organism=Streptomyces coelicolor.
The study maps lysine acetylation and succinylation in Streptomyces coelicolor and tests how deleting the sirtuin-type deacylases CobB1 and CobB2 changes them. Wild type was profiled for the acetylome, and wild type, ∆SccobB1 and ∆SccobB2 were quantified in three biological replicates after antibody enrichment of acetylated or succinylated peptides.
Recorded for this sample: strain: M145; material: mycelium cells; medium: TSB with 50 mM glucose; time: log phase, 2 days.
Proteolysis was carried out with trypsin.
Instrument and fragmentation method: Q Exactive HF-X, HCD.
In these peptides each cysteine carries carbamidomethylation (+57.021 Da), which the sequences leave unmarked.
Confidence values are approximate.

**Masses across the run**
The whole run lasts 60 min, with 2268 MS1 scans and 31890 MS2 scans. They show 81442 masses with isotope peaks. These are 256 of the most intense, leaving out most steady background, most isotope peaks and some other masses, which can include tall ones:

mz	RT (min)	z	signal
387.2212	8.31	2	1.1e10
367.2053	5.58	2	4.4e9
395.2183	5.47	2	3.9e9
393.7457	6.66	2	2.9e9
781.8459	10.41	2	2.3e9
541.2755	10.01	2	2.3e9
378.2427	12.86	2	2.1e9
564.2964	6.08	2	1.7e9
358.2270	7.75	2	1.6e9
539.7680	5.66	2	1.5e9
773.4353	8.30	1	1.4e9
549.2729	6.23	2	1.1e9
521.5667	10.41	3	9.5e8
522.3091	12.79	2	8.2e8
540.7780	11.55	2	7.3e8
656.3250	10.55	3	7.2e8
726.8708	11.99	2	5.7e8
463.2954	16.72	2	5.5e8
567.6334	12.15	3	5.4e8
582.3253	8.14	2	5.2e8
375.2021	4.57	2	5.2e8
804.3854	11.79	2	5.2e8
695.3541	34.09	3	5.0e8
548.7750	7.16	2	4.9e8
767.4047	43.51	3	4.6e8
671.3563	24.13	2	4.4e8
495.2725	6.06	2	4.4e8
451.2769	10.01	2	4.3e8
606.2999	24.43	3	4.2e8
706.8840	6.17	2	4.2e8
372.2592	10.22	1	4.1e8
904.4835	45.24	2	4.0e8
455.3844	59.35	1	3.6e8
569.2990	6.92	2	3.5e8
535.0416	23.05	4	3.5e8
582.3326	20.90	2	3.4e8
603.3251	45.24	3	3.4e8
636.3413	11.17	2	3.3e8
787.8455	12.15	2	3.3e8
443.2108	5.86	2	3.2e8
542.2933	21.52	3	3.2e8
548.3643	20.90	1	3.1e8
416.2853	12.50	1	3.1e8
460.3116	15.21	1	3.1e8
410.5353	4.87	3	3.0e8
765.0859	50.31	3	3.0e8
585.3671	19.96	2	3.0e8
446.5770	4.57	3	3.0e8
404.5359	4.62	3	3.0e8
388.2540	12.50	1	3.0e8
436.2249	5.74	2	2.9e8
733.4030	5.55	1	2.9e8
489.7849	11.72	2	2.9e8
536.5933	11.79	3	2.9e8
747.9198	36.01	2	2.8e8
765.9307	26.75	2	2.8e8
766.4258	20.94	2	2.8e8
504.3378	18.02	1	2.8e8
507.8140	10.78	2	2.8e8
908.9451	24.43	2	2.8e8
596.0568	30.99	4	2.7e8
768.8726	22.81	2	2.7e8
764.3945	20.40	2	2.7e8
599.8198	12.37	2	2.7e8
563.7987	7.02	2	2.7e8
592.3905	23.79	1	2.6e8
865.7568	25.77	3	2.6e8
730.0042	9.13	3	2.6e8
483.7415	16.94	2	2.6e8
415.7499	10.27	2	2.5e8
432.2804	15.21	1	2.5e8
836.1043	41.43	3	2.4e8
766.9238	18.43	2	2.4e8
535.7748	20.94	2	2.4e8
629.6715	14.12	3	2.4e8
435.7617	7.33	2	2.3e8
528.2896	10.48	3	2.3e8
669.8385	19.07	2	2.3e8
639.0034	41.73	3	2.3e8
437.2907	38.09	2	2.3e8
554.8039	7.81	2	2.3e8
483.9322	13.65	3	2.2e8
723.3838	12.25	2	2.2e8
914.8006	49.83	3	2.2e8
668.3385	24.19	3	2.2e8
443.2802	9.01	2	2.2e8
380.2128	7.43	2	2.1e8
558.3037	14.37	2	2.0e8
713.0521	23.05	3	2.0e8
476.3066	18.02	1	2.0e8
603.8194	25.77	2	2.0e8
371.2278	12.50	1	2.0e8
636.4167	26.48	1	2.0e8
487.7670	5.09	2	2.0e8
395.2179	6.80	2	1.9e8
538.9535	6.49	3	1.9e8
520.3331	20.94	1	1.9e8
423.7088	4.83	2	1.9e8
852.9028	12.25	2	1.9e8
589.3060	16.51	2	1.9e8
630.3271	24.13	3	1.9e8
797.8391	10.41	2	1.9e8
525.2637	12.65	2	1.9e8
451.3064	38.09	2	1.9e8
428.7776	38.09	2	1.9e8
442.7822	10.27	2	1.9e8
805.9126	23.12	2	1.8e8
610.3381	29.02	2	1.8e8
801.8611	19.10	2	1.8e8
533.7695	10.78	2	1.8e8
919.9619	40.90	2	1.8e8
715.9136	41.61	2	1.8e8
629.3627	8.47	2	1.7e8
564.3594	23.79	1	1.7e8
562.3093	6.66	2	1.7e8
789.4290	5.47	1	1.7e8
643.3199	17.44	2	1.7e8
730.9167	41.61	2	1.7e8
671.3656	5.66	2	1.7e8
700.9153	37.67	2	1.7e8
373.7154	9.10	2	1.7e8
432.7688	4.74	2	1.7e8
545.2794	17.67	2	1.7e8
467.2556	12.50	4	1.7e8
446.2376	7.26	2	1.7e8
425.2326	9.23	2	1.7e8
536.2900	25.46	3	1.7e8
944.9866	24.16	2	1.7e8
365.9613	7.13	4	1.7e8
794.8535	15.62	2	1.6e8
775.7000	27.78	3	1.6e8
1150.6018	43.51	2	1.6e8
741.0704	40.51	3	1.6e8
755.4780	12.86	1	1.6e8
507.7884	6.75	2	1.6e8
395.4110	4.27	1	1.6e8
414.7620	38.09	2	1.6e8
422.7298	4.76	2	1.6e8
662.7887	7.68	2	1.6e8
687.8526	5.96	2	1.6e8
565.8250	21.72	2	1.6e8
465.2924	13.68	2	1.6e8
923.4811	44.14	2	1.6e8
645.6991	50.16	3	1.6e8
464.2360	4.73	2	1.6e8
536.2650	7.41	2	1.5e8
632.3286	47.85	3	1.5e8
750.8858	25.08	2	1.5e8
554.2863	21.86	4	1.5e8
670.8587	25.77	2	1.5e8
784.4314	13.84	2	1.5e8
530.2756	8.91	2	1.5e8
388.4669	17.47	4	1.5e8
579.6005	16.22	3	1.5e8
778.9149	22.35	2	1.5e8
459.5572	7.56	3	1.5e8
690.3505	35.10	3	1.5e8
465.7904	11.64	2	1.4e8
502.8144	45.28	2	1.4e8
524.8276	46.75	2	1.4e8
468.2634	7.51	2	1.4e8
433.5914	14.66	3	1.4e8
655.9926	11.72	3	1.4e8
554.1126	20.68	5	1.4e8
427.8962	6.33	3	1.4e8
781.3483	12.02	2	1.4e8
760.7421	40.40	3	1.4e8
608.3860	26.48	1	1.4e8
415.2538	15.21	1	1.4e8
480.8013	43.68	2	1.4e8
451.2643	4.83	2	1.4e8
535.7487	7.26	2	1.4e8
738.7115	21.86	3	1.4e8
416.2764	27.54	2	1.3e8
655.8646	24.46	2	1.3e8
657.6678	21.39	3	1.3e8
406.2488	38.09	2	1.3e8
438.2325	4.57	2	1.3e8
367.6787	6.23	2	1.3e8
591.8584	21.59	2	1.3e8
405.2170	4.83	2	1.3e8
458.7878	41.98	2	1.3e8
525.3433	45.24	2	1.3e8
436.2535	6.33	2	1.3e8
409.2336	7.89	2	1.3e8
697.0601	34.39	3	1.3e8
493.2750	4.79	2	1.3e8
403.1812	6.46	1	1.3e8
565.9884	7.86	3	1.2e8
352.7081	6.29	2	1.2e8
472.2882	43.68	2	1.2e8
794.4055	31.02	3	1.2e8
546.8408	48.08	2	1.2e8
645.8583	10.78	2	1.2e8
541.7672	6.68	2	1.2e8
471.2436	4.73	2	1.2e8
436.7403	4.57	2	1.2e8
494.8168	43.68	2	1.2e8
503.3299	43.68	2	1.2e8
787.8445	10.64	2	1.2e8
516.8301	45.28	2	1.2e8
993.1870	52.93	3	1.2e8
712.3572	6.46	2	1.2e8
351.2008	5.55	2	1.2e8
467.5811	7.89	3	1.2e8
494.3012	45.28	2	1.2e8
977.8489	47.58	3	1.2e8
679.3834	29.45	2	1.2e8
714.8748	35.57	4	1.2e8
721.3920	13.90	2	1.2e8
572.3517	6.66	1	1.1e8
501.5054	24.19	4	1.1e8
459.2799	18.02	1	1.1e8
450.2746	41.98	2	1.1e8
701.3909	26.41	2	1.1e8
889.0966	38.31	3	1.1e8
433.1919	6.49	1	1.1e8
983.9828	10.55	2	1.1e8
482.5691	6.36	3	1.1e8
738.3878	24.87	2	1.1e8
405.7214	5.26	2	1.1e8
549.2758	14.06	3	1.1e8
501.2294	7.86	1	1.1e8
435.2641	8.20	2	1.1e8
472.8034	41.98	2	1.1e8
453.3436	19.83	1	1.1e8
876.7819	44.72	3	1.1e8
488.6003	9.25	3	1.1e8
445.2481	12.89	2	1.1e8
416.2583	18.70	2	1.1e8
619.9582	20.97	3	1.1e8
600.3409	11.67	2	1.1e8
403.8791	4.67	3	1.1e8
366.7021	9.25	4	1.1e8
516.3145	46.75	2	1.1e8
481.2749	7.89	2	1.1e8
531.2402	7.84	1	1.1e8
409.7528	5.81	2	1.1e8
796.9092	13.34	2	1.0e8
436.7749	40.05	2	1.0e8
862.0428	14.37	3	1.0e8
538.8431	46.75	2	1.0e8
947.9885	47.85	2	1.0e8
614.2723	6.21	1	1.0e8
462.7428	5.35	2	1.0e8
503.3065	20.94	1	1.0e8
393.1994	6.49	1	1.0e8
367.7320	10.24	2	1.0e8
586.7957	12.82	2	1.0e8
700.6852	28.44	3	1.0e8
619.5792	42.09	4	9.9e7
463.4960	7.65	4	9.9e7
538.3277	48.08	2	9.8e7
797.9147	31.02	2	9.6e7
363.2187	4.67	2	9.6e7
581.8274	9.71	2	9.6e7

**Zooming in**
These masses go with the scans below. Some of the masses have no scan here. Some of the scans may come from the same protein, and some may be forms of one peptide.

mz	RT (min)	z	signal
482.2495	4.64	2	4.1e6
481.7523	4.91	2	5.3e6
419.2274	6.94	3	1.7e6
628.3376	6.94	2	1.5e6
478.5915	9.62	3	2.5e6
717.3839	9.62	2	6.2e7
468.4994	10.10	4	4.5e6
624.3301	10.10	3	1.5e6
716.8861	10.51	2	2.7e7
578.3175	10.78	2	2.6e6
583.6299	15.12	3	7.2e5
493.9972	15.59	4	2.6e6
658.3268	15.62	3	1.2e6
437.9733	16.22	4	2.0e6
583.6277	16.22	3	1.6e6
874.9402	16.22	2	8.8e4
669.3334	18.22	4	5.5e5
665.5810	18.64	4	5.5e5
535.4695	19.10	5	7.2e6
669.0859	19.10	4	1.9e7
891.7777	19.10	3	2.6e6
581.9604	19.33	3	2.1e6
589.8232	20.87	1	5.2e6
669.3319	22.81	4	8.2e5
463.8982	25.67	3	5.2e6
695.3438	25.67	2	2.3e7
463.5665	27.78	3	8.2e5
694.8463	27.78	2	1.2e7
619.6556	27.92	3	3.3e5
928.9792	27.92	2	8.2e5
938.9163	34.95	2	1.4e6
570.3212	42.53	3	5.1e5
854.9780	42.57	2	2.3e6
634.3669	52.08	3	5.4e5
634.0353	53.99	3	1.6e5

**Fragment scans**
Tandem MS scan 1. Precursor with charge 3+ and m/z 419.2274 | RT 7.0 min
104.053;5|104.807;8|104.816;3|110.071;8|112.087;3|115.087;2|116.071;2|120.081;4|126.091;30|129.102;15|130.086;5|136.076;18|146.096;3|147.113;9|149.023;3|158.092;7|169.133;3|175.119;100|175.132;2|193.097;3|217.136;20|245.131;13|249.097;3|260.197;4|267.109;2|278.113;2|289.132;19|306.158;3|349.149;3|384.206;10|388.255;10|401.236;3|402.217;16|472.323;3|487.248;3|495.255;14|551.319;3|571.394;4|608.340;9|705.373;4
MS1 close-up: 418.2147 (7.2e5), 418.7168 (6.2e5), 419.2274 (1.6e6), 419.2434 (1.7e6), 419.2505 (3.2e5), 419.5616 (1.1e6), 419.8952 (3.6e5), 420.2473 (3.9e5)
Peptide candidates: {"K(ac)YEGKGYGALK": 0.65, "KYEGK(ac)GYGALK": 0.30}
The doubt is over which residue is modified.
Ions assigned (best match): imm. K(ac)-NH3 126.091, y1-H2O 129.102, y1-NH3 130.086, imm. Y 136.076, y1 147.113, y2 260.197, y4 388.255, y5 551.319, y6 608.340

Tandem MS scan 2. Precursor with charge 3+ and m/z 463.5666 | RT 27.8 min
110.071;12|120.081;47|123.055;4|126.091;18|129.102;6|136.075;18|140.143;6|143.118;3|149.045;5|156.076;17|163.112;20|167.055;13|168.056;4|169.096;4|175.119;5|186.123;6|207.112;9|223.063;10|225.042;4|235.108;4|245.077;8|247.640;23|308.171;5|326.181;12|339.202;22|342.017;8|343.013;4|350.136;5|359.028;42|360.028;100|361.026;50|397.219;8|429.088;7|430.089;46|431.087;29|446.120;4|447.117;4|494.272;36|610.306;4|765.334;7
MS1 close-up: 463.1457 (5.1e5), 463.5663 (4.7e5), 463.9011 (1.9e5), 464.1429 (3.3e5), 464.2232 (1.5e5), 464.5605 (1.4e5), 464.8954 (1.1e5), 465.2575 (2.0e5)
Peptide candidates: {"AYDEVGFLPAK(ac)H": 0.99}
Ions assigned: imm. H 110.071, imm. F 120.081, imm. K(ac)-NH3 126.091, imm. Y 136.075, imm. K(ac) 143.118, y1 156.076, a2 207.112, b2 235.108, y4++ 247.640, y2-H2O 308.171, y2 326.181, internal PAK(ac) 339.202, b3 350.136, y3 397.219, y4 494.272

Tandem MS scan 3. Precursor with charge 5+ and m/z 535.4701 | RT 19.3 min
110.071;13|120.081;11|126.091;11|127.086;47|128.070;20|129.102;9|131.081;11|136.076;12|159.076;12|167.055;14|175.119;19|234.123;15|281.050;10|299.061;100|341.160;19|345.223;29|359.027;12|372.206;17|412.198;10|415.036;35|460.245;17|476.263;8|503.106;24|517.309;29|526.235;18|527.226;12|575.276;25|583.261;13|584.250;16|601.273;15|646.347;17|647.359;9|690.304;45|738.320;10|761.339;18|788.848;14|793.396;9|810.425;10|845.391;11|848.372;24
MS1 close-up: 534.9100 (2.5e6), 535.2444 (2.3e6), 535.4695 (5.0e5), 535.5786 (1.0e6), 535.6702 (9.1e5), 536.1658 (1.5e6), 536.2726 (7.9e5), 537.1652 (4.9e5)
Peptide candidates: {"NFHTHK(ac)GSFPHDELIGAPEGSVVR": 0.90}
Ions assigned: imm. H 110.071, imm. F 120.081, imm. K(ac)-NH3 126.091, y1 175.119, a2 234.123, y7++ 372.206, y5 517.309, b13+++ 526.235, y6 646.347, b13++ 788.848, b14++ 845.391

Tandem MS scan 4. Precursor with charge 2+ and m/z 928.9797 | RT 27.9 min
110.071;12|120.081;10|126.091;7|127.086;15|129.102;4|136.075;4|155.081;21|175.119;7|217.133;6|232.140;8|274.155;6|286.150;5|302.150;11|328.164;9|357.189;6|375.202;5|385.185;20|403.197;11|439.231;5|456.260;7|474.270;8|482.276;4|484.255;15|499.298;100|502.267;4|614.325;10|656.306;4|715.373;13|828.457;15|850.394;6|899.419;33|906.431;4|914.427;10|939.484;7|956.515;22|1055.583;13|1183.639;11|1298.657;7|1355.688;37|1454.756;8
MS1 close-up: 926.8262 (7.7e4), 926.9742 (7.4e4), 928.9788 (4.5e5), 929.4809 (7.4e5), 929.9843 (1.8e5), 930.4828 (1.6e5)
Peptide candidates: {"GPFTVGDQVQLTDPK(ac)GR": 0.99}
Ions assigned: imm. F 120.081, imm. K(ac)-NH3 126.091, a2 127.086, b2 155.081, y1 175.119, y2 232.140, a3 274.155, b3 302.150, a4 375.202, b4-H2O 385.185, b4 403.197, a5 474.270, y4-NH3 482.276, b5-H2O 484.255, y4 499.298, b5 502.267, y5 614.325, b7-H2O 656.306, y6 715.373, y7 828.457, y8-NH3 939.484, y8 956.515, y9 1055.583, y10 1183.639, y11 1298.657, y12 1355.688, y13 1454.756

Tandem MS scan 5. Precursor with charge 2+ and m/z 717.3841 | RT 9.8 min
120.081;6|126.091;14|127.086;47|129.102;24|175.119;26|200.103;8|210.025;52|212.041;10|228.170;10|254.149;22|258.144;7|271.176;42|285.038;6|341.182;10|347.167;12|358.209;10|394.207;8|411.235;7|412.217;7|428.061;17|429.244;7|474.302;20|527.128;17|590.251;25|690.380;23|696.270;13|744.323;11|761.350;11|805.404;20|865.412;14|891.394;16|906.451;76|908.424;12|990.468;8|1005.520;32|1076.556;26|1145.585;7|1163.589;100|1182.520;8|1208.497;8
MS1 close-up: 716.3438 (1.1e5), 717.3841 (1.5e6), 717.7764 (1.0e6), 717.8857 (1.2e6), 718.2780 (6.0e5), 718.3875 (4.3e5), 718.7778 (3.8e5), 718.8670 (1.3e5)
Peptide candidates: {"VK(carb)SAVTDTDTVVR": 0.85, "other": 0.15}
Ions assigned: y1 175.119, b2-NH3 254.149, internal SAV 258.144, b2 271.176, b3-NH3 341.182, b3 358.209, b4-H2O 411.235, b4-NH3 412.217, b4 429.244, y4 474.302, y6 690.380, y7 805.404, y8 906.451, y9 1005.520, y10 1076.556, y11-H2O 1145.585, y11 1163.589

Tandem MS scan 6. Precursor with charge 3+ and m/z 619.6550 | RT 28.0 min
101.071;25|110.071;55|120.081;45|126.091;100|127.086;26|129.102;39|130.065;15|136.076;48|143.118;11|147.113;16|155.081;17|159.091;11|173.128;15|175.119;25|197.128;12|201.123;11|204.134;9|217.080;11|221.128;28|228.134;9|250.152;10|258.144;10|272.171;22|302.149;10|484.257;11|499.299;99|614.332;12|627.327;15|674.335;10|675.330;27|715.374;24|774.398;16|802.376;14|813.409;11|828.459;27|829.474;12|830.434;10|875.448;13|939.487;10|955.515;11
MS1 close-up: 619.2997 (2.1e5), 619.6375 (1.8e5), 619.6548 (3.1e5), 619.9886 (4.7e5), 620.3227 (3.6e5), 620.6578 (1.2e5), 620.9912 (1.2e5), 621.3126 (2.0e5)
Same neutral mass as scan 4, in a different charge state and at about the same time. The peaks in common include that scan's b2, b3, y1, y4, y5, y6 and y7.
Peptide candidates: {"GPFTVGDQVQLTDPK(ac)GR": 0.99}
Ions assigned: imm. Q 101.071, imm. F 120.081, imm. K(ac)-NH3 126.091, a2 127.086, imm. K(ac) 143.118, b2 155.081, y1 175.119, y4++ 250.152, internal TVG 258.144, b3 302.149, b5-H2O 484.257, y4 499.299, y5 614.332, y6 715.374, b8 802.376, b15++ 813.409, y7 828.459, y8-NH3 939.487

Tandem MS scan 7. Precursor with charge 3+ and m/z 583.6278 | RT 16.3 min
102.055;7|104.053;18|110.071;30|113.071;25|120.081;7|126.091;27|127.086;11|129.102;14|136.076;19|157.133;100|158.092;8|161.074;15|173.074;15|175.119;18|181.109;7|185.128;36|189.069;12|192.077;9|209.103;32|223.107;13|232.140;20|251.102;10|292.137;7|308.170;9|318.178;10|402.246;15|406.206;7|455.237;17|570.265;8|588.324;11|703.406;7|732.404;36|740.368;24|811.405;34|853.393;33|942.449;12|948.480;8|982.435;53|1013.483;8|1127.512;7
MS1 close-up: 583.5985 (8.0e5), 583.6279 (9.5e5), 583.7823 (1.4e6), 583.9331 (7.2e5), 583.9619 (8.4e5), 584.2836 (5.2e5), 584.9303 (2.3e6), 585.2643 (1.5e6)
Peptide candidates: {"AHVGK(ac)HETDPFEALR": 0.90}
Ions assigned: imm. E 102.055, imm. H 110.071, imm. F 120.081, imm. K(ac)-NH3 126.091, y1-NH3 158.092, y1 175.119, a2 181.109, b2 209.103, b3 308.170, y5++ 318.178, y6 732.404, y8 948.480

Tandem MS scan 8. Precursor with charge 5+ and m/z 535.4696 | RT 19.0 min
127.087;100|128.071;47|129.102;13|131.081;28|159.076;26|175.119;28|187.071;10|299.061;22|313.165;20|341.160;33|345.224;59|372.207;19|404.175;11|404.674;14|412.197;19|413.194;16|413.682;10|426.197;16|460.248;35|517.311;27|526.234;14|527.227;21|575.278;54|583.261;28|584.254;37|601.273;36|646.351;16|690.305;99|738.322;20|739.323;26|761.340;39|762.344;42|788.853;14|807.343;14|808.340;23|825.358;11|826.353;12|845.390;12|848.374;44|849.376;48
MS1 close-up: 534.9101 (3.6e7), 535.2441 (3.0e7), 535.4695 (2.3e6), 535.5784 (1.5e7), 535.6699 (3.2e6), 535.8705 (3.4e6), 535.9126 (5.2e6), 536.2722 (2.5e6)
Same precursor as scan 3 and at about the same time. Recurring here: scan 3's b13++, b13+++, b14++, y1, y5, y6 and y7++.
Peptide candidates: {"NFHTHK(ac)GSFPHDELIGAPEGSVVR": 0.90}
Ions assigned: y1 175.119, y7++ 372.207, y5 517.311, b13+++ 526.234, y6 646.351, b13++ 788.853, b14++ 845.390

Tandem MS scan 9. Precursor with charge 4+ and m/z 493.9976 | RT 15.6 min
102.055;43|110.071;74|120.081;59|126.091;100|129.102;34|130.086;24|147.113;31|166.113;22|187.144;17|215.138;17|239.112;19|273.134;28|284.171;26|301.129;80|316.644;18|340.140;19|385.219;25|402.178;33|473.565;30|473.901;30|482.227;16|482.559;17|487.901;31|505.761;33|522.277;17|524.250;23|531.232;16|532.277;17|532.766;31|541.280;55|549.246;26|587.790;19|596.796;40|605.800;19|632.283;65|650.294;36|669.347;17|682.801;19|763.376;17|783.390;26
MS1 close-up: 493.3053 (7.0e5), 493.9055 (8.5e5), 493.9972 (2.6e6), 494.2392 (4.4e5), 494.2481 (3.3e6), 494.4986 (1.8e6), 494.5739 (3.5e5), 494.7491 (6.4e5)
Peptide candidates: {"HYTFTLEAGK(ac)NFHTHK": 0.99}
Ions assigned: imm. E 102.055, imm. H 110.071, imm. F 120.081, imm. K(ac)-NH3 126.091, y1-H2O 129.102, y1-NH3 130.086, y1 147.113, internal TL-CO 187.144, internal TL 215.138, internal HT 239.112, a2 273.134, y2 284.171, b2 301.129, b5-H2O++ 316.644, y3 385.219, b3 402.178, b8++ 482.227, y8++ 505.761, y4 522.277, b4-H2O 531.232, y9-H2O++ 532.277, y9-NH3++ 532.766, y9++ 541.280, b4 549.246, y10-H2O++ 596.796, y10++ 605.800, b5-H2O 632.283, b5 650.294, y5 669.347, b6 763.376, y6 783.390

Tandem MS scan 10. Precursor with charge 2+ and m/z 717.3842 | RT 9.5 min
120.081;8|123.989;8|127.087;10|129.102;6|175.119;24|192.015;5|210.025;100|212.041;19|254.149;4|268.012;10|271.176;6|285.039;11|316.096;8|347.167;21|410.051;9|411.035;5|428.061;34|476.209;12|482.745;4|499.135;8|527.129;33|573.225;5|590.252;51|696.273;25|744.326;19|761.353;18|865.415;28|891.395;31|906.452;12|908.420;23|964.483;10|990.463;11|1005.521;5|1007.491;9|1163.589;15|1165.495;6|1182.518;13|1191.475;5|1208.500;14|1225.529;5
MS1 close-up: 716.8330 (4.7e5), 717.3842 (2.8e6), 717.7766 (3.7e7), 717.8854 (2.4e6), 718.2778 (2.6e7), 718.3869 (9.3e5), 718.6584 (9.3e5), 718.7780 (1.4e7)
Peptide candidates: {"VK(carb)SAVTDTDTVVR": 0.35, "(carb)-VKSAVTDTDTVVR": 0.05, "other": 0.60}
The doubt is over which residue is modified.
Ions assigned (best match): y1 175.119, b2-NH3 254.149, b2 271.176, y8 906.452, y9 1005.521, y11 1163.589

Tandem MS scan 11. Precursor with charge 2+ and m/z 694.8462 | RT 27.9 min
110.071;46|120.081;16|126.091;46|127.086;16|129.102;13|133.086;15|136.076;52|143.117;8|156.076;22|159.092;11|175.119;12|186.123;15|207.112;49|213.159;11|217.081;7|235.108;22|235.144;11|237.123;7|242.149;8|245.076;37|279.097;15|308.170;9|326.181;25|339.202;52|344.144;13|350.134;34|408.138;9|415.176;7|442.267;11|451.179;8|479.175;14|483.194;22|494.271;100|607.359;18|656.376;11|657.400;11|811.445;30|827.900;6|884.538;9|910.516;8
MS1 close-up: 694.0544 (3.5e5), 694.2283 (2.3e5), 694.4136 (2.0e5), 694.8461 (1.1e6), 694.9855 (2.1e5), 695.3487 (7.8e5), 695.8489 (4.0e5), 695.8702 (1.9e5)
Same neutral mass as scan 2, in a different charge state and at about the same time. Shared peaks include scan 2's b2, b3, y1, y2 and y4.
Peptide candidates: {"AYDEVGFLPAK(ac)H": 0.99}
Ions assigned: imm. H 110.071, imm. F 120.081, imm. K(ac)-NH3 126.091, imm. Y 136.076, imm. K(ac) 143.117, y1 156.076, a2 207.112, internal DE-CO 217.081, b2 235.108, internal AK(ac) 242.149, internal DE 245.076, internal YD 279.097, y2-H2O 308.170, y2 326.181, internal PAK(ac) 339.202, internal DEV 344.144, b3 350.134, internal YDE 408.138, a4 451.179, b4 479.175, y4 494.271, y5 607.359, y7 811.445, y8 910.516

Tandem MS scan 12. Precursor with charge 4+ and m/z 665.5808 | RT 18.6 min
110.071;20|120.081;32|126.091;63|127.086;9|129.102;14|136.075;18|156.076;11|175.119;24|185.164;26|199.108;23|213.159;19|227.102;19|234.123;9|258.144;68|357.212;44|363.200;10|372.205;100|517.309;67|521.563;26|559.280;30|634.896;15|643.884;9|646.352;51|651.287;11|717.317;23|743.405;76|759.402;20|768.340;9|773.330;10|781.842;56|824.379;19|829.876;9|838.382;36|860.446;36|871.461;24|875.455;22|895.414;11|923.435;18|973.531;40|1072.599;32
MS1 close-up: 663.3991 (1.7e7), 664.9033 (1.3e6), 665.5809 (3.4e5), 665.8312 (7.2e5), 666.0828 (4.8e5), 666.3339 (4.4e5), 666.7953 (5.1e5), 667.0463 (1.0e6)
Peptide candidates: {"NFHTHK(fo)GSFPHDELIGAPEGSVVR": 0.30, "other": 0.70}
Ions assigned: imm. H 110.071, imm. F 120.081, y1 175.119, internal PE-CO 199.108, internal PE 227.102, a2 234.123, y7-H2O++ 363.200, y7++ 372.205, y5 517.309, b13+++ 521.563, y6 646.352, b11-NH3++ 651.287, b12++ 717.317, y7 743.405, b13-NH3++ 773.330, b13++ 781.842, b14-NH3++ 829.876, b14++ 838.382, y9 871.461, b16++ 923.435

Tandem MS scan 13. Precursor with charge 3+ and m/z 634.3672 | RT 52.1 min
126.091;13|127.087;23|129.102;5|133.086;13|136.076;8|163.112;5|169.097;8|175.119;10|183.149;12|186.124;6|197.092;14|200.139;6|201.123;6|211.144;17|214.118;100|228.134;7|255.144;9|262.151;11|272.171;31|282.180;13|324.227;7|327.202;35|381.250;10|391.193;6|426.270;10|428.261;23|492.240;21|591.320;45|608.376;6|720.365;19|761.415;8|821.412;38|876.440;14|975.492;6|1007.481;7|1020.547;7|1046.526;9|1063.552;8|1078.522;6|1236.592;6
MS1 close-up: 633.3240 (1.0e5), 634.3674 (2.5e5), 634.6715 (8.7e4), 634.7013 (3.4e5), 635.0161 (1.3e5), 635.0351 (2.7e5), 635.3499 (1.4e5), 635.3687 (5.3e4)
Peptide candidates: {"VNLVVSLLAK(carb)TEYGVPR": 0.90}
Ions assigned: imm. Y 136.076, y1 175.119, y3++ 186.124, b2-NH3 197.092, internal NL-CO 200.139, internal SL 201.123, b2 214.118, internal NL 228.134, y2-NH3 255.144, y2 272.171, b3 327.202, b4 426.270, y4 428.261, y5 591.320, y6 720.365, y7 821.412, y8-NH3 975.492, y9-NH3 1046.526, y9 1063.552

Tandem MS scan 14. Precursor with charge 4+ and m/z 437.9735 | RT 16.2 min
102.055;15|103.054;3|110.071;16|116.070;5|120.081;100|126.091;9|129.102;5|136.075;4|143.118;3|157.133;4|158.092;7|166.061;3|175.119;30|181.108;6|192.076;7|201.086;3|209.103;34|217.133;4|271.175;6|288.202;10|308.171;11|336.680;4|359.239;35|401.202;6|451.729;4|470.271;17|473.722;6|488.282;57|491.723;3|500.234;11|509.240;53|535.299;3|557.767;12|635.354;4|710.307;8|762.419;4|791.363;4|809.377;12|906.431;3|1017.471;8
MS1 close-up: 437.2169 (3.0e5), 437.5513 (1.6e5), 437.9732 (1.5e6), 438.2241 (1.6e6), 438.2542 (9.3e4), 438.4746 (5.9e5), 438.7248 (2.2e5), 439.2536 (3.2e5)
Same neutral mass as scan 7, in a different charge state and at about the same time. Recurring here: that scan's b2, b3 and y1.
Peptide candidates: {"AHVGK(ac)HETDPFEALR": 0.99}
Ions assigned: imm. E 102.055, imm. H 110.071, imm. F 120.081, imm. K(ac)-NH3 126.091, imm. K(ac) 143.118, y1-NH3 158.092, y1 175.119, a2 181.108, internal EA 201.086, b2 209.103, y2-NH3 271.175, y2 288.202, b3 308.171, b6++ 336.680, y3 359.239, b7++ 401.202, b8++ 451.729, y4-H2O 470.271, y4 488.282, b9-H2O++ 500.234, b9++ 509.240, b5 535.299, b10++ 557.767, y5 635.354, b9 1017.471

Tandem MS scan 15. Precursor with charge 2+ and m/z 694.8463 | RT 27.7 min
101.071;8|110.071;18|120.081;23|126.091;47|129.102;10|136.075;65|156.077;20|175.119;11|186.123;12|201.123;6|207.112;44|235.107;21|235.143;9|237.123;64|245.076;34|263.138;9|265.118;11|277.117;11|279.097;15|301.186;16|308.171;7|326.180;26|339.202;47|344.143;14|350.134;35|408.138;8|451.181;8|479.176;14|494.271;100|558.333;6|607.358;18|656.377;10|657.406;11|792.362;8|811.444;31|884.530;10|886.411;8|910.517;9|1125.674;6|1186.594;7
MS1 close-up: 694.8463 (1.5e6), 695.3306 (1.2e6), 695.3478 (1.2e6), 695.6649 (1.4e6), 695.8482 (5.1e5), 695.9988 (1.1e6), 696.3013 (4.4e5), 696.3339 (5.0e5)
The same neutral mass as scan 2, at another charge and at about the same time. Shared peaks include scan 2's b2, b3, y1, y2 and y4.
Peptide candidates: {"AYDEVGFLPAK(ac)H": 0.99}
Ions assigned: imm. H 110.071, imm. F 120.081, imm. K(ac)-NH3 126.091, imm. Y 136.075, y1 156.077, a2 207.112, b2 235.107, internal DE 245.076, internal YD 279.097, y2-H2O 308.171, y2 326.180, internal PAK(ac) 339.202, internal DEV 344.143, b3 350.134, internal YDE 408.138, a4 451.181, b4 479.176, y4 494.271, y5 607.358, y7 811.444, y8 910.517

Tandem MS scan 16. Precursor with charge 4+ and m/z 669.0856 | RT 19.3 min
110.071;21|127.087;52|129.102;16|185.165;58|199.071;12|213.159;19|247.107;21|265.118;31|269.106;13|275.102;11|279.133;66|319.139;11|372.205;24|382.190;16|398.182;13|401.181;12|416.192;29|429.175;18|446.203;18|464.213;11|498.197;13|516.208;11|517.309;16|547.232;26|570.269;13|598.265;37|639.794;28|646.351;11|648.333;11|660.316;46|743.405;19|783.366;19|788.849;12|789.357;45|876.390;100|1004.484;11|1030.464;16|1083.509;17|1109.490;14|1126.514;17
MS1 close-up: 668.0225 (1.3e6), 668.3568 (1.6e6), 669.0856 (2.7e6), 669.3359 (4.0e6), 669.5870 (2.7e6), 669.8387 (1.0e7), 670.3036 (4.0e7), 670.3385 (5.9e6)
The same neutral mass as scan 3, in a different charge state and at about the same time. Shared peaks include scan 3's b13++, y5, y6 and y7++.
Peptide candidates: {"NFHTHK(ac)GSFPHDELIGAPEGSVVR": 0.60, "other": 0.40}
Ions assigned: imm. H 110.071, y7++ 372.205, y5 517.309, y6 646.351, y7 743.405, b13++ 788.849

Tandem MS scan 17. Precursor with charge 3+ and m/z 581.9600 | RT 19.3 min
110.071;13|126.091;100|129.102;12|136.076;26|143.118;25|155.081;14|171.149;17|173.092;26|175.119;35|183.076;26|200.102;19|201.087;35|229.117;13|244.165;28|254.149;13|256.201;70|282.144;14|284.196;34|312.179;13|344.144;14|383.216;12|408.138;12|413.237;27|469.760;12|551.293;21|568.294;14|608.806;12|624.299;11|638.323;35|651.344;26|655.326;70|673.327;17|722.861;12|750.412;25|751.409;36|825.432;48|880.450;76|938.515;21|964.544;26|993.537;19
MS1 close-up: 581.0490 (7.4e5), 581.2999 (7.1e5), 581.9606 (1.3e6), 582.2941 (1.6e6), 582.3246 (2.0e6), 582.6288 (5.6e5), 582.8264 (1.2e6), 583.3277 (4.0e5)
Peptide candidates: {"EAVVEDYLK(ac)SNAAHR": 0.99}
Ions assigned: imm. H 110.071, imm. K(ac)-NH3 126.091, imm. Y 136.076, imm. K(ac) 143.118, a2 173.092, y1 175.119, b2-H2O 183.076, b2 201.087, b3-H2O 282.144, y2 312.179, internal VED 344.144, y3 383.216, internal EDY 408.138, y8++ 469.760, y9++ 551.293, y5 568.294, y10++ 608.806, y6 655.326, y11++ 673.327, y12++ 722.861, y7 825.432, y8 938.515

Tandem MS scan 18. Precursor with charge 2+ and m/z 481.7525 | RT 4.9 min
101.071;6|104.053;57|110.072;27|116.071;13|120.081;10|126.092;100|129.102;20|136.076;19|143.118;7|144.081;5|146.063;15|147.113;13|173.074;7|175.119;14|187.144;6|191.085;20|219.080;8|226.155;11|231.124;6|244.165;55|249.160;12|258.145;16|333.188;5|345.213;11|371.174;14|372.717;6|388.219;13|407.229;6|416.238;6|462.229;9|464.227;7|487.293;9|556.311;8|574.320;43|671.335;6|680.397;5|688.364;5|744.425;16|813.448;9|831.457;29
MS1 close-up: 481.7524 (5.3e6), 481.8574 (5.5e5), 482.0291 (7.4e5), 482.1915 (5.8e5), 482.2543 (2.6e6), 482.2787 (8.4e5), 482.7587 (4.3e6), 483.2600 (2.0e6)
Peptide candidates: {"MSK(ac)SAATPK": 0.99}
Ions assigned: imm. M 104.053, imm. K(ac)-NH3 126.092, y1-H2O 129.102, imm. K(ac) 143.118, y1 147.113, a2 191.085, b2 219.080, y2-H2O 226.155, y2 244.165, internal SK(ac) 258.145, y3 345.213, b3-H2O 371.174, y7++ 372.717, y8-H2O++ 407.229, y6-H2O 556.311, y6 574.320, y7 744.425, y8-H2O 813.448, y8 831.457

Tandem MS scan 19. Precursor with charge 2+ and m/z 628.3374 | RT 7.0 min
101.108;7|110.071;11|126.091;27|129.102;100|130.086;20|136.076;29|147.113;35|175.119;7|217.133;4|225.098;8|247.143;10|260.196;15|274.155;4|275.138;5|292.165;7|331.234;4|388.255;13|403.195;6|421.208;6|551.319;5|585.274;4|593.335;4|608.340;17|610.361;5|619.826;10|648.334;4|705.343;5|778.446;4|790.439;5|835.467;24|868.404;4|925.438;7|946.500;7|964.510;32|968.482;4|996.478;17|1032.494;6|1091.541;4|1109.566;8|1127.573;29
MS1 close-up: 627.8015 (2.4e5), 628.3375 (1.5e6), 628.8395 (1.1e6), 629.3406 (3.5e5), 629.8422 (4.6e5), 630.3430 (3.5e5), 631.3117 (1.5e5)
Peptide candidates: {"KYEGK(ac)GYGALK": 0.99}
Ions assigned: a1 101.108, imm. K(ac)-NH3 126.091, y1-H2O 129.102, y1-NH3 130.086, imm. Y 136.076, y1 147.113, y2 260.196, b2-H2O 274.155, b2-NH3 275.138, b2 292.165, y3 331.234, y4 388.255, b3-H2O 403.195, b3 421.208, y5 551.319, y6 608.340, precursor-NH3++ 619.826, b5 648.334, y7 778.446, y8 835.467, b8 925.438, y9-H2O 946.500, y9 964.510, a9 968.482, b9 996.478, b10-H2O 1091.541, b10 1109.566, y10 1127.573

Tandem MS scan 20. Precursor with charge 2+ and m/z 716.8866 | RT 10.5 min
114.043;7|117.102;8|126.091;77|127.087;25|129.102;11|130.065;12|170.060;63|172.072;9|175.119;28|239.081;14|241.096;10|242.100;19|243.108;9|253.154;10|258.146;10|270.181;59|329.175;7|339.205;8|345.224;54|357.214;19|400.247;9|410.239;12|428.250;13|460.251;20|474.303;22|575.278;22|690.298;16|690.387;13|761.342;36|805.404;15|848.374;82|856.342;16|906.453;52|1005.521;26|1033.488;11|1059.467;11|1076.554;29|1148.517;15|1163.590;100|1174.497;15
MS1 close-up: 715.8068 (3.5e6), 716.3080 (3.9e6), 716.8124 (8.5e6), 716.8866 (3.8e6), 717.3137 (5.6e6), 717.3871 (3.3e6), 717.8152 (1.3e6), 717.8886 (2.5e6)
Compared with scan 5, the neutral mass is about 0.99 Da lighter. The peaks in common include scan 5's y1, y4, y7, y8, y9, y10 and y11. Moved by the same mass: that scan's b2 to 270.181, b3 to 357.214, b4 to 428.250.
Peptide candidates: {"VK(ac)SAVTDTDTVVR": 0.99}
Ions assigned: imm. K(ac)-NH3 126.091, y1 175.119, b2-NH3 253.154, internal K(ac)S 258.146, b2 270.181, b3-H2O 339.205, b3 357.214, b4-H2O 410.239, b4 428.250, y4 474.303, y7 805.404, y8 906.453, y9 1005.521, y10 1076.554, y11 1163.590

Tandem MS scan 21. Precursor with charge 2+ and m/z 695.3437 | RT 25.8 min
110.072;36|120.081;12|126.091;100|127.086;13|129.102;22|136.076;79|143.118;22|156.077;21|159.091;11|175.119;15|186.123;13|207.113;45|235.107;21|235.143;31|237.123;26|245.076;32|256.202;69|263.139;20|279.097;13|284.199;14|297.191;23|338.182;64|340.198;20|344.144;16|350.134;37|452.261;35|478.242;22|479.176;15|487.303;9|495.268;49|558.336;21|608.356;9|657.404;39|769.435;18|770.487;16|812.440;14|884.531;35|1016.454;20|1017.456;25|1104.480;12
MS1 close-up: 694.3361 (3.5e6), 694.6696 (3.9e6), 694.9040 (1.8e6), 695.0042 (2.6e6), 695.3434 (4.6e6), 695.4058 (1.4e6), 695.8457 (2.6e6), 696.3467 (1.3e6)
Against scan 15, this peptide measures about 0.99 Da heavier. Shared peaks include scan 15's b2, b3, b4 and y1. Moved by the same mass: scan 15's y4 to 495.268, y5 to 608.356, y7 to 812.440.
Peptide candidates: {"AYDEVGFLPAK(carb)H": 0.90}
Ions assigned: imm. H 110.072, imm. F 120.081, imm. Y 136.076, y1 156.077, a2 207.113, b2 235.107, internal PAK(carb) 340.198, internal DEV 344.144, b3 350.134, y4-NH3 478.242, b4 479.176, y4 495.268, y5 608.356, y7 812.440

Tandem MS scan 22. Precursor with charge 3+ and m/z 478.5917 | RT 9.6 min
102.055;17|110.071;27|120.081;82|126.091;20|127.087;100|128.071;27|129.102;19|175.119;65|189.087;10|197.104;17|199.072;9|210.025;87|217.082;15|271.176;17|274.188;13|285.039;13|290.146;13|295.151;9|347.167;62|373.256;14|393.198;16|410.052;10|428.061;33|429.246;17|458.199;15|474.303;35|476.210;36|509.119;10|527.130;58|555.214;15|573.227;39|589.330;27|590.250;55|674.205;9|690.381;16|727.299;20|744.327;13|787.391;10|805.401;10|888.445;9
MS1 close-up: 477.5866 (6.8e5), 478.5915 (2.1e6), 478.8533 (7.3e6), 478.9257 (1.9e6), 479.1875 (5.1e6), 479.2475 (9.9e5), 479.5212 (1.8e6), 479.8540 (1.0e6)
The same neutral mass as scan 5, at another charge and at about the same time. Recurring here: scan 5's b2, b4, y1, y4, y6 and y7.
Peptide candidates: {"VK(carb)SAVTDTDTVVR": 0.80, "(carb)-VKSAVTDTDTVVR": 0.05}
The doubt is over which residue is modified.
Ions assigned (best match): b2-H2O++ 127.087, y1 175.119, b2 271.176, y2 274.188, y3 373.256, b4 429.246, y4 474.303, y5 589.330, y6 690.381, y7-H2O 787.391, y7 805.401, y8-H2O 888.445

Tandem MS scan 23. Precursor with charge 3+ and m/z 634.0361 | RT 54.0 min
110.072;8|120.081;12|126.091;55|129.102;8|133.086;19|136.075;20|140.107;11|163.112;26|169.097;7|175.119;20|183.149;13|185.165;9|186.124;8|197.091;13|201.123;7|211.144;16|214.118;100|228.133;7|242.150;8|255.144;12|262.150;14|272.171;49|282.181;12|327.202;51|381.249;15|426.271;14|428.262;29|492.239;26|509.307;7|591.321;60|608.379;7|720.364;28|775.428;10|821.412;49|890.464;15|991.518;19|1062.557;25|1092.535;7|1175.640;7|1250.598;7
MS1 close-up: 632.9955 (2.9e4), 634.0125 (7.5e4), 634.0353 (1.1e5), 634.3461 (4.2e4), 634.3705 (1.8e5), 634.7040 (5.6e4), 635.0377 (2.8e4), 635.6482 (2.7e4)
Compared with scan 13, this peptide measures about 0.99 Da lighter. Recurring here: that scan's b4, y1, y2, y3++, y4, y5, y6 and y7. Moved by the same mass: scan 13's y9 to 1062.557.
Peptide candidates: {"VNLVVSLLAK(ac)TEYGVPR": 0.99}
Ions assigned: imm. K(ac)-NH3 126.091, imm. Y 136.075, y1 175.119, y3++ 186.124, b2-NH3 197.091, internal SL 201.123, b2 214.118, internal NL 228.133, internal AK(ac) 242.150, y2-NH3 255.144, y2 272.171, b3 327.202, b4 426.271, y4 428.262, y5 591.321, y6 720.364, y7 821.412, y8 991.518, y9 1062.557, y10 1175.640

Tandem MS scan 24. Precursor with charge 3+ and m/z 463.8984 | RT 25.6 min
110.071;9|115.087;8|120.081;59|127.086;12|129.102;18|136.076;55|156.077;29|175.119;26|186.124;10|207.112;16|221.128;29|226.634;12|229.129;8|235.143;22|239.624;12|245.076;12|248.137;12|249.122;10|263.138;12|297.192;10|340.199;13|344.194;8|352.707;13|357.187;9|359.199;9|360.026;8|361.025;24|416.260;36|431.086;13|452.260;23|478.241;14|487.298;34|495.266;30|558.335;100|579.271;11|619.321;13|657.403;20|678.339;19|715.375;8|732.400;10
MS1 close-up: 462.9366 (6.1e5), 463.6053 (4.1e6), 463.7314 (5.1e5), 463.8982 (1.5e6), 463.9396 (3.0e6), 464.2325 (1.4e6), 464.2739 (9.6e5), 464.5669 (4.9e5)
Peptide candidates: unassigned

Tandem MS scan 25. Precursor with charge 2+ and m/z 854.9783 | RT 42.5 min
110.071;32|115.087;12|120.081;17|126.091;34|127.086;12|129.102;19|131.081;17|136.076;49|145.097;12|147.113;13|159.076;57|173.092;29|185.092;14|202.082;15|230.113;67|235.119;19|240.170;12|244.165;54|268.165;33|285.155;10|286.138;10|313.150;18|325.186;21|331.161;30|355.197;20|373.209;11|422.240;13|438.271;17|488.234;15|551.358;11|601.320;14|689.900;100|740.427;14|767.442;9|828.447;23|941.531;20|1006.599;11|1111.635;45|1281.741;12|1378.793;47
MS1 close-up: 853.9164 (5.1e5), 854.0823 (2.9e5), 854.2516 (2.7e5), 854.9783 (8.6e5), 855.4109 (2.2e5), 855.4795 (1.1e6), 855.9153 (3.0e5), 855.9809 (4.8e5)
Peptide candidates: {"SAATPK(ac)GLINLLDEPK": 0.99}
Ions assigned: imm. K(ac)-NH3 126.091, y1-H2O 129.102, a2 131.081, internal AT-CO 145.097, y1 147.113, b2 159.076, internal AT 173.092, b3 230.113, internal PK(ac)-CO 240.170, y2 244.165, internal PK(ac) 268.165, b4-H2O 313.150, internal PK(ac)G 325.186, b4 331.161, y3-H2O 355.197, y3 373.209, internal PK(ac)GL 438.271, y4 488.234, internal PK(ac)GLI 551.358, y5 601.320, y12++ 689.900, y13++ 740.427, y7 828.447, y8 941.531, y10 1111.635, y11 1281.741, y12 1378.793

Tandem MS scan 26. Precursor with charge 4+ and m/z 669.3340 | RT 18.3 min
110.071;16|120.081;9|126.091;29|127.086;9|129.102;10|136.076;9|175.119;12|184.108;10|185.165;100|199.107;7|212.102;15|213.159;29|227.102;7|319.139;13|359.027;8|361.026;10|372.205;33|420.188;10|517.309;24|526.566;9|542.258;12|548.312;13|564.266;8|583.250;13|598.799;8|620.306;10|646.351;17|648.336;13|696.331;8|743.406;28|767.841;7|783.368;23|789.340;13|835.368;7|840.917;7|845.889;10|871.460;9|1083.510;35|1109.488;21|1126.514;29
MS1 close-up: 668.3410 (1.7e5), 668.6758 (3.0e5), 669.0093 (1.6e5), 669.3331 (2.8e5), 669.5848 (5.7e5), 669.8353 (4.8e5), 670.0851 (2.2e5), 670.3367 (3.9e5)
Peptide candidates: {"NFHTHK(carb)GSFPHDELIGAPEGSVVR": 0.25, "other": 0.75}
Ions assigned: imm. H 110.071, imm. F 120.081, y1 175.119, y7++ 372.205, y5 517.309, b13+++ 526.566, b14+++ 564.266, y6 646.351, y7 743.406, b13++ 789.340, b14++ 845.889, y9 871.460

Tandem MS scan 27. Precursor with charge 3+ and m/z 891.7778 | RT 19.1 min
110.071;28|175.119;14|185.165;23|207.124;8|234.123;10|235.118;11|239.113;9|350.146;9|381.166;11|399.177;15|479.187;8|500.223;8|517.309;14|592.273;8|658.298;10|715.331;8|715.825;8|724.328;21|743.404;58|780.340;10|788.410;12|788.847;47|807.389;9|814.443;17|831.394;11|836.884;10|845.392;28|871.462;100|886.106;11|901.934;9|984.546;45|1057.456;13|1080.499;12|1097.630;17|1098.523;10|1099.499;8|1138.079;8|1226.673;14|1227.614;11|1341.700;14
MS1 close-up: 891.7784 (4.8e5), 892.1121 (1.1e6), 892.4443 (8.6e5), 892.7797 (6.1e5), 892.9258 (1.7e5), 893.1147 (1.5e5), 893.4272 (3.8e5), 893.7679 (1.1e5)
The same neutral mass as scan 8, in a different charge state and at about the same time. The peaks in common include that scan's b13++, b14++, y1 and y5.
Peptide candidates: {"NFHTHK(ac)GSFPHDELIGAPEGSVVR": 0.99}
Ions assigned: imm. H 110.071, y1 175.119, internal PH-CO 207.124, a2 234.123, internal PH 235.118, internal HT 239.113, internal PHD 350.146, b3-H2O 381.166, b3 399.177, internal PHDE 479.187, b4 500.223, y5 517.309, internal PHDEL 592.273, b11-NH3++ 658.298, b12++ 724.328, y7 743.404, b13-NH3++ 780.340, y15++ 788.410, b13++ 788.847, b6 807.389, y8 814.443, b14-NH3++ 836.884, b14++ 845.392, y9 871.462, precursor-NH3+++ 886.106, b15++ 901.934, y10 984.546, b9-H2O 1080.499, y11 1097.630, y21++ 1138.079, y12 1226.673, y13 1341.700

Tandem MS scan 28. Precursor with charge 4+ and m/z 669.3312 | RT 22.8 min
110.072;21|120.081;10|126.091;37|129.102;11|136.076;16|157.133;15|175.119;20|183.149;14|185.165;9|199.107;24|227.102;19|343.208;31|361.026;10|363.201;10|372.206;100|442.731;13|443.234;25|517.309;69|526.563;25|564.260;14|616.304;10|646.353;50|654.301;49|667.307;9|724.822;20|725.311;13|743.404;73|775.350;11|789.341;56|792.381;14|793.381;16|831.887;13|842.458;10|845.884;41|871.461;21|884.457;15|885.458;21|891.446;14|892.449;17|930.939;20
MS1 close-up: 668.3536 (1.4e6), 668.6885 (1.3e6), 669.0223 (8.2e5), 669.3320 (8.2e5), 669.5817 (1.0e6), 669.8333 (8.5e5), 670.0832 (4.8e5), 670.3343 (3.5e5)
Peptide candidates: {"NFHTHK(carb)GSFPHDELIGAPEGSVVR": 0.35, "other": 0.65}
Ions assigned: imm. H 110.072, imm. F 120.081, y1 175.119, internal PE-CO 199.107, internal PE 227.102, y7-H2O++ 363.201, y7++ 372.206, y5 517.309, b13+++ 526.563, b14+++ 564.260, y6 646.353, b11++ 667.307, b12++ 724.822, y7 743.404, b13++ 789.341, b14++ 845.884, y9 871.461, b16++ 930.939

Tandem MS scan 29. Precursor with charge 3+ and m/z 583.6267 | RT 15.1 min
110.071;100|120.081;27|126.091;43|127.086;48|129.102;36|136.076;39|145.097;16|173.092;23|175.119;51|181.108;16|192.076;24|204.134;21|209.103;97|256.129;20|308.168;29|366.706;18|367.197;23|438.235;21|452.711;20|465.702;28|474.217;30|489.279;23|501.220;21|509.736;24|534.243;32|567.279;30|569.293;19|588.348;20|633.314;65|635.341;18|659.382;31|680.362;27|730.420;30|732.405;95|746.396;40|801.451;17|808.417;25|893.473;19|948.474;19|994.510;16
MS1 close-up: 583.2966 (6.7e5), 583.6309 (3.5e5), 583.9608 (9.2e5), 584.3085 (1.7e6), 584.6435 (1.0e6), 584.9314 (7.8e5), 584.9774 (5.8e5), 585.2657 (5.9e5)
Same precursor as scan 7. Shared peaks include scan 7's b2, b3, y1, y6 and y8.
Peptide candidates: {"AHVGK(ac)HETDPFEALR": 0.90}
Ions assigned: imm. H 110.071, imm. F 120.081, imm. K(ac)-NH3 126.091, y1 175.119, a2 181.108, b2 209.103, b3 308.168, y6++ 366.706, y5 635.341, y6 732.405, y8 948.474

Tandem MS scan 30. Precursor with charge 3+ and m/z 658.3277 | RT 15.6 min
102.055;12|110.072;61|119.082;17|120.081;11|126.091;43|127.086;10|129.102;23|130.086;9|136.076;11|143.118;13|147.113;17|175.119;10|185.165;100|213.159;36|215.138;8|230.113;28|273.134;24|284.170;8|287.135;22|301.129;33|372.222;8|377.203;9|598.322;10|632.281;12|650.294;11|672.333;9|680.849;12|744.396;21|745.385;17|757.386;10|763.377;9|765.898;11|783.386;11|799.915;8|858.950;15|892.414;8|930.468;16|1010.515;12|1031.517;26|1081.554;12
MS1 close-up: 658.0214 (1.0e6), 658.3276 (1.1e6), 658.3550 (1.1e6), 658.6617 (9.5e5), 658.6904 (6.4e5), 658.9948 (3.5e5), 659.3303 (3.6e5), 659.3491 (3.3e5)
The same neutral mass as scan 9, in a different charge state and at about the same time. The peaks in common include scan 9's b2, b5, b6, y1, y2 and y6.
Peptide candidates: {"HYTFTLEAGK(ac)NFHTHK": 0.99}
Ions assigned: imm. E 102.055, imm. H 110.072, imm. F 120.081, imm. K(ac)-NH3 126.091, y1-H2O 129.102, y1-NH3 130.086, imm. Y 136.076, imm. K(ac) 143.118, y1 147.113, a2 273.134, y2 284.170, b2 301.129, b5-H2O 632.281, b5 650.294, b6 763.377, y6 783.386, b7 892.414, y8 1010.515, y9 1081.554

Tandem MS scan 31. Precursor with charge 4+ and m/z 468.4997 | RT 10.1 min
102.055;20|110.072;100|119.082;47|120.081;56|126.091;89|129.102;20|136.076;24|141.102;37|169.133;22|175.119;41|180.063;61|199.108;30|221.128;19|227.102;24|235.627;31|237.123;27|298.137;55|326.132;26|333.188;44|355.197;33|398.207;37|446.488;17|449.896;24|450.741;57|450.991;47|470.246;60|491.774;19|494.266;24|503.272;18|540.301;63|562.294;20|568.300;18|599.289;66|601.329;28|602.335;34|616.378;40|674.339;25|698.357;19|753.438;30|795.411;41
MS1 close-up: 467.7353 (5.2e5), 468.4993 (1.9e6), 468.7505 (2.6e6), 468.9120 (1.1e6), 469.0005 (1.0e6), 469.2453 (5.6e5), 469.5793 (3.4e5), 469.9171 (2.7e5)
Peptide candidates: {"APELLHGK(ac)TSPVEHTGR": 0.99}
Ions assigned: imm. E 102.055, imm. H 110.072, imm. K(ac)-NH3 126.091, a2 141.102, y1 175.119, internal PE-CO 199.108, internal PE 227.102, y4++ 235.627, b3 298.137, y3 333.188, y7++ 398.207, y12+++ 449.896, y16++++ 450.741, y16++++ isotope 450.991, y4 470.246, y15+++ 568.300, y5 599.289, y12++ 674.339, y6 698.357, y7 795.411

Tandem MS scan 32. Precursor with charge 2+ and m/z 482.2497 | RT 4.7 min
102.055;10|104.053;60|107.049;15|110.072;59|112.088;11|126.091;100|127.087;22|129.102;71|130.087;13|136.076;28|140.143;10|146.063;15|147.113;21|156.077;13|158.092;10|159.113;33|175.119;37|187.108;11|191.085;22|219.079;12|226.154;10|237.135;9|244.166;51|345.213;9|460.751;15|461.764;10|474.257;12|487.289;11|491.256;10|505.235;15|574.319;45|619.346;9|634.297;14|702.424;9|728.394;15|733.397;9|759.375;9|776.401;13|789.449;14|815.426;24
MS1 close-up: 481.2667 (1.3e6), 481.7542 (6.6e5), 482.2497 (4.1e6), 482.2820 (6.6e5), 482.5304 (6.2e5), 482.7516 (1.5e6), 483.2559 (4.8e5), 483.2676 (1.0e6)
Peptide candidates: {"MSK(ac)SAATPK isolated at M+1": 0.90}
Ions assigned: imm. M 104.053, imm. K(ac)-NH3 126.091, y1-H2O 129.102, y1-NH3 130.087, y1 147.113, a2 191.085, b2 219.079, y2-H2O 226.154, y2 244.166, y3 345.213, y5 487.289, y6 574.319

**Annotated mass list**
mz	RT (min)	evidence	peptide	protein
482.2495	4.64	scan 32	MSK(ac)SAATPK isolated at M+1	trpS2
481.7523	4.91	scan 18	MSK(ac)SAATPK	trpS2
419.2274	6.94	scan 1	K(ac)YEGKGYGALK (site uncertain)	trpS2
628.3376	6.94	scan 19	KYEGK(ac)GYGALK	trpS2
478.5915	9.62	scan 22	VK(carb)SAVTDTDTVVR (site uncertain)	trpS2
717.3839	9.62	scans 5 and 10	VK(carb)SAVTDTDTVVR	trpS2
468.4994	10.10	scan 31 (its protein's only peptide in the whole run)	APELLHGK(ac)TSPVEHTGR	Aminodeoxychorismate synthase (Q9XA13) (rests on one peptide)
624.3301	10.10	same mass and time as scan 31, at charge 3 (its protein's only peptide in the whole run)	APELLHGK(ac)TSPVEHTGR	Aminodeoxychorismate synthase (Q9XA13) (rests on one peptide)
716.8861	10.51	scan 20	VK(ac)SAVTDTDTVVR	trpS2
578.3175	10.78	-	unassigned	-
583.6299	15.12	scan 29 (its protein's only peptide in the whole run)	AHVGK(ac)HETDPFEALR	Polymerase/histidinol phosphatase N-terminal domain-containing protein (Q9FBJ7) (rests on one peptide)
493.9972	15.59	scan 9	HYTFTLEAGK(ac)NFHTHK	tRNA (adenine(58)-N(1))-methyltransferase TrmI (Q9RJ57)
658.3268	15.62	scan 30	HYTFTLEAGK(ac)NFHTHK	tRNA (adenine(58)-N(1))-methyltransferase TrmI (Q9RJ57)
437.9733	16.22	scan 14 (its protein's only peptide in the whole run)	AHVGK(ac)HETDPFEALR	Polymerase/histidinol phosphatase N-terminal domain-containing protein (Q9FBJ7) (rests on one peptide)
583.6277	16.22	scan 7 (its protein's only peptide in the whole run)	AHVGK(ac)HETDPFEALR	Polymerase/histidinol phosphatase N-terminal domain-containing protein (Q9FBJ7) (rests on one peptide)
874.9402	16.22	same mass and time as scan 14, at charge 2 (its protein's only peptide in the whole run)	AHVGK(ac)HETDPFEALR	Polymerase/histidinol phosphatase N-terminal domain-containing protein (Q9FBJ7) (rests on one peptide)
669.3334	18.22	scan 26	NFHTHK(carb)GSFPHDELIGAPEGSVVR (only a guess)	tRNA (adenine(58)-N(1))-methyltransferase TrmI (Q9RJ57), if the peptide is right
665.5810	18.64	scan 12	NFHTHK(fo)GSFPHDELIGAPEGSVVR (only a guess)	tRNA (adenine(58)-N(1))-methyltransferase TrmI (Q9RJ57), if the peptide is right
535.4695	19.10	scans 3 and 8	NFHTHK(ac)GSFPHDELIGAPEGSVVR	tRNA (adenine(58)-N(1))-methyltransferase TrmI (Q9RJ57)
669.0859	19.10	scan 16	NFHTHK(ac)GSFPHDELIGAPEGSVVR (uncertain)	tRNA (adenine(58)-N(1))-methyltransferase TrmI (Q9RJ57), if the peptide is right
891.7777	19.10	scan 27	NFHTHK(ac)GSFPHDELIGAPEGSVVR	tRNA (adenine(58)-N(1))-methyltransferase TrmI (Q9RJ57)
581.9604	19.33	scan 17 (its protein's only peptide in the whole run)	EAVVEDYLK(ac)SNAAHR	Tyrosine specific protein phosphatases domain-containing protein (Q9X7W7) (rests on one peptide)
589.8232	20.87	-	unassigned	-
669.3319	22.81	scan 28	NFHTHK(carb)GSFPHDELIGAPEGSVVR (only a guess)	tRNA (adenine(58)-N(1))-methyltransferase TrmI (Q9RJ57), if the peptide is right
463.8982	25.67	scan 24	unassigned	-
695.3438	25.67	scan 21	AYDEVGFLPAK(carb)H	trpS2
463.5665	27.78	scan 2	AYDEVGFLPAK(ac)H	trpS2
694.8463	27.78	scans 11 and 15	AYDEVGFLPAK(ac)H	trpS2
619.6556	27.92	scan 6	GPFTVGDQVQLTDPK(ac)GR	tRNA (adenine(58)-N(1))-methyltransferase TrmI (Q9RJ57)
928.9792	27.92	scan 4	GPFTVGDQVQLTDPK(ac)GR	tRNA (adenine(58)-N(1))-methyltransferase TrmI (Q9RJ57)
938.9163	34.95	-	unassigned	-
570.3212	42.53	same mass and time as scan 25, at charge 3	SAATPK(ac)GLINLLDEPK	trpS2
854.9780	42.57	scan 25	SAATPK(ac)GLINLLDEPK	trpS2
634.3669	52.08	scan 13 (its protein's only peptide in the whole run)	VNLVVSLLAK(carb)TEYGVPR	Trk system potassium uptake protein TrkA (O54141) (rests on one peptide)
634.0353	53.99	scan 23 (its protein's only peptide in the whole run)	VNLVVSLLAK(ac)TEYGVPR	Trk system potassium uptake protein TrkA (O54141) (rests on one peptide)

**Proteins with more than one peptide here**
- Scans 1, 2, 5, 11, 15, 18, 19, 20, 21, 22, 25 and 32: 5 peptides of Tryptophan--tRNA ligase 2 (trpS2, Q9KZA7). These scans cover residues 202-220, 226-238, 268-278 and 328-339 of its 339 residues. Scan 10 may belong here too.
- Scans 3, 4, 6, 8, 9, 27 and 30: 3 peptides of tRNA (adenine(58)-N(1))-methyltransferase TrmI (SCO1651, Q9RJ57). These scans cover residues 12-62 of its 300 residues. Scans 12, 16, 26 and 28 may belong here too.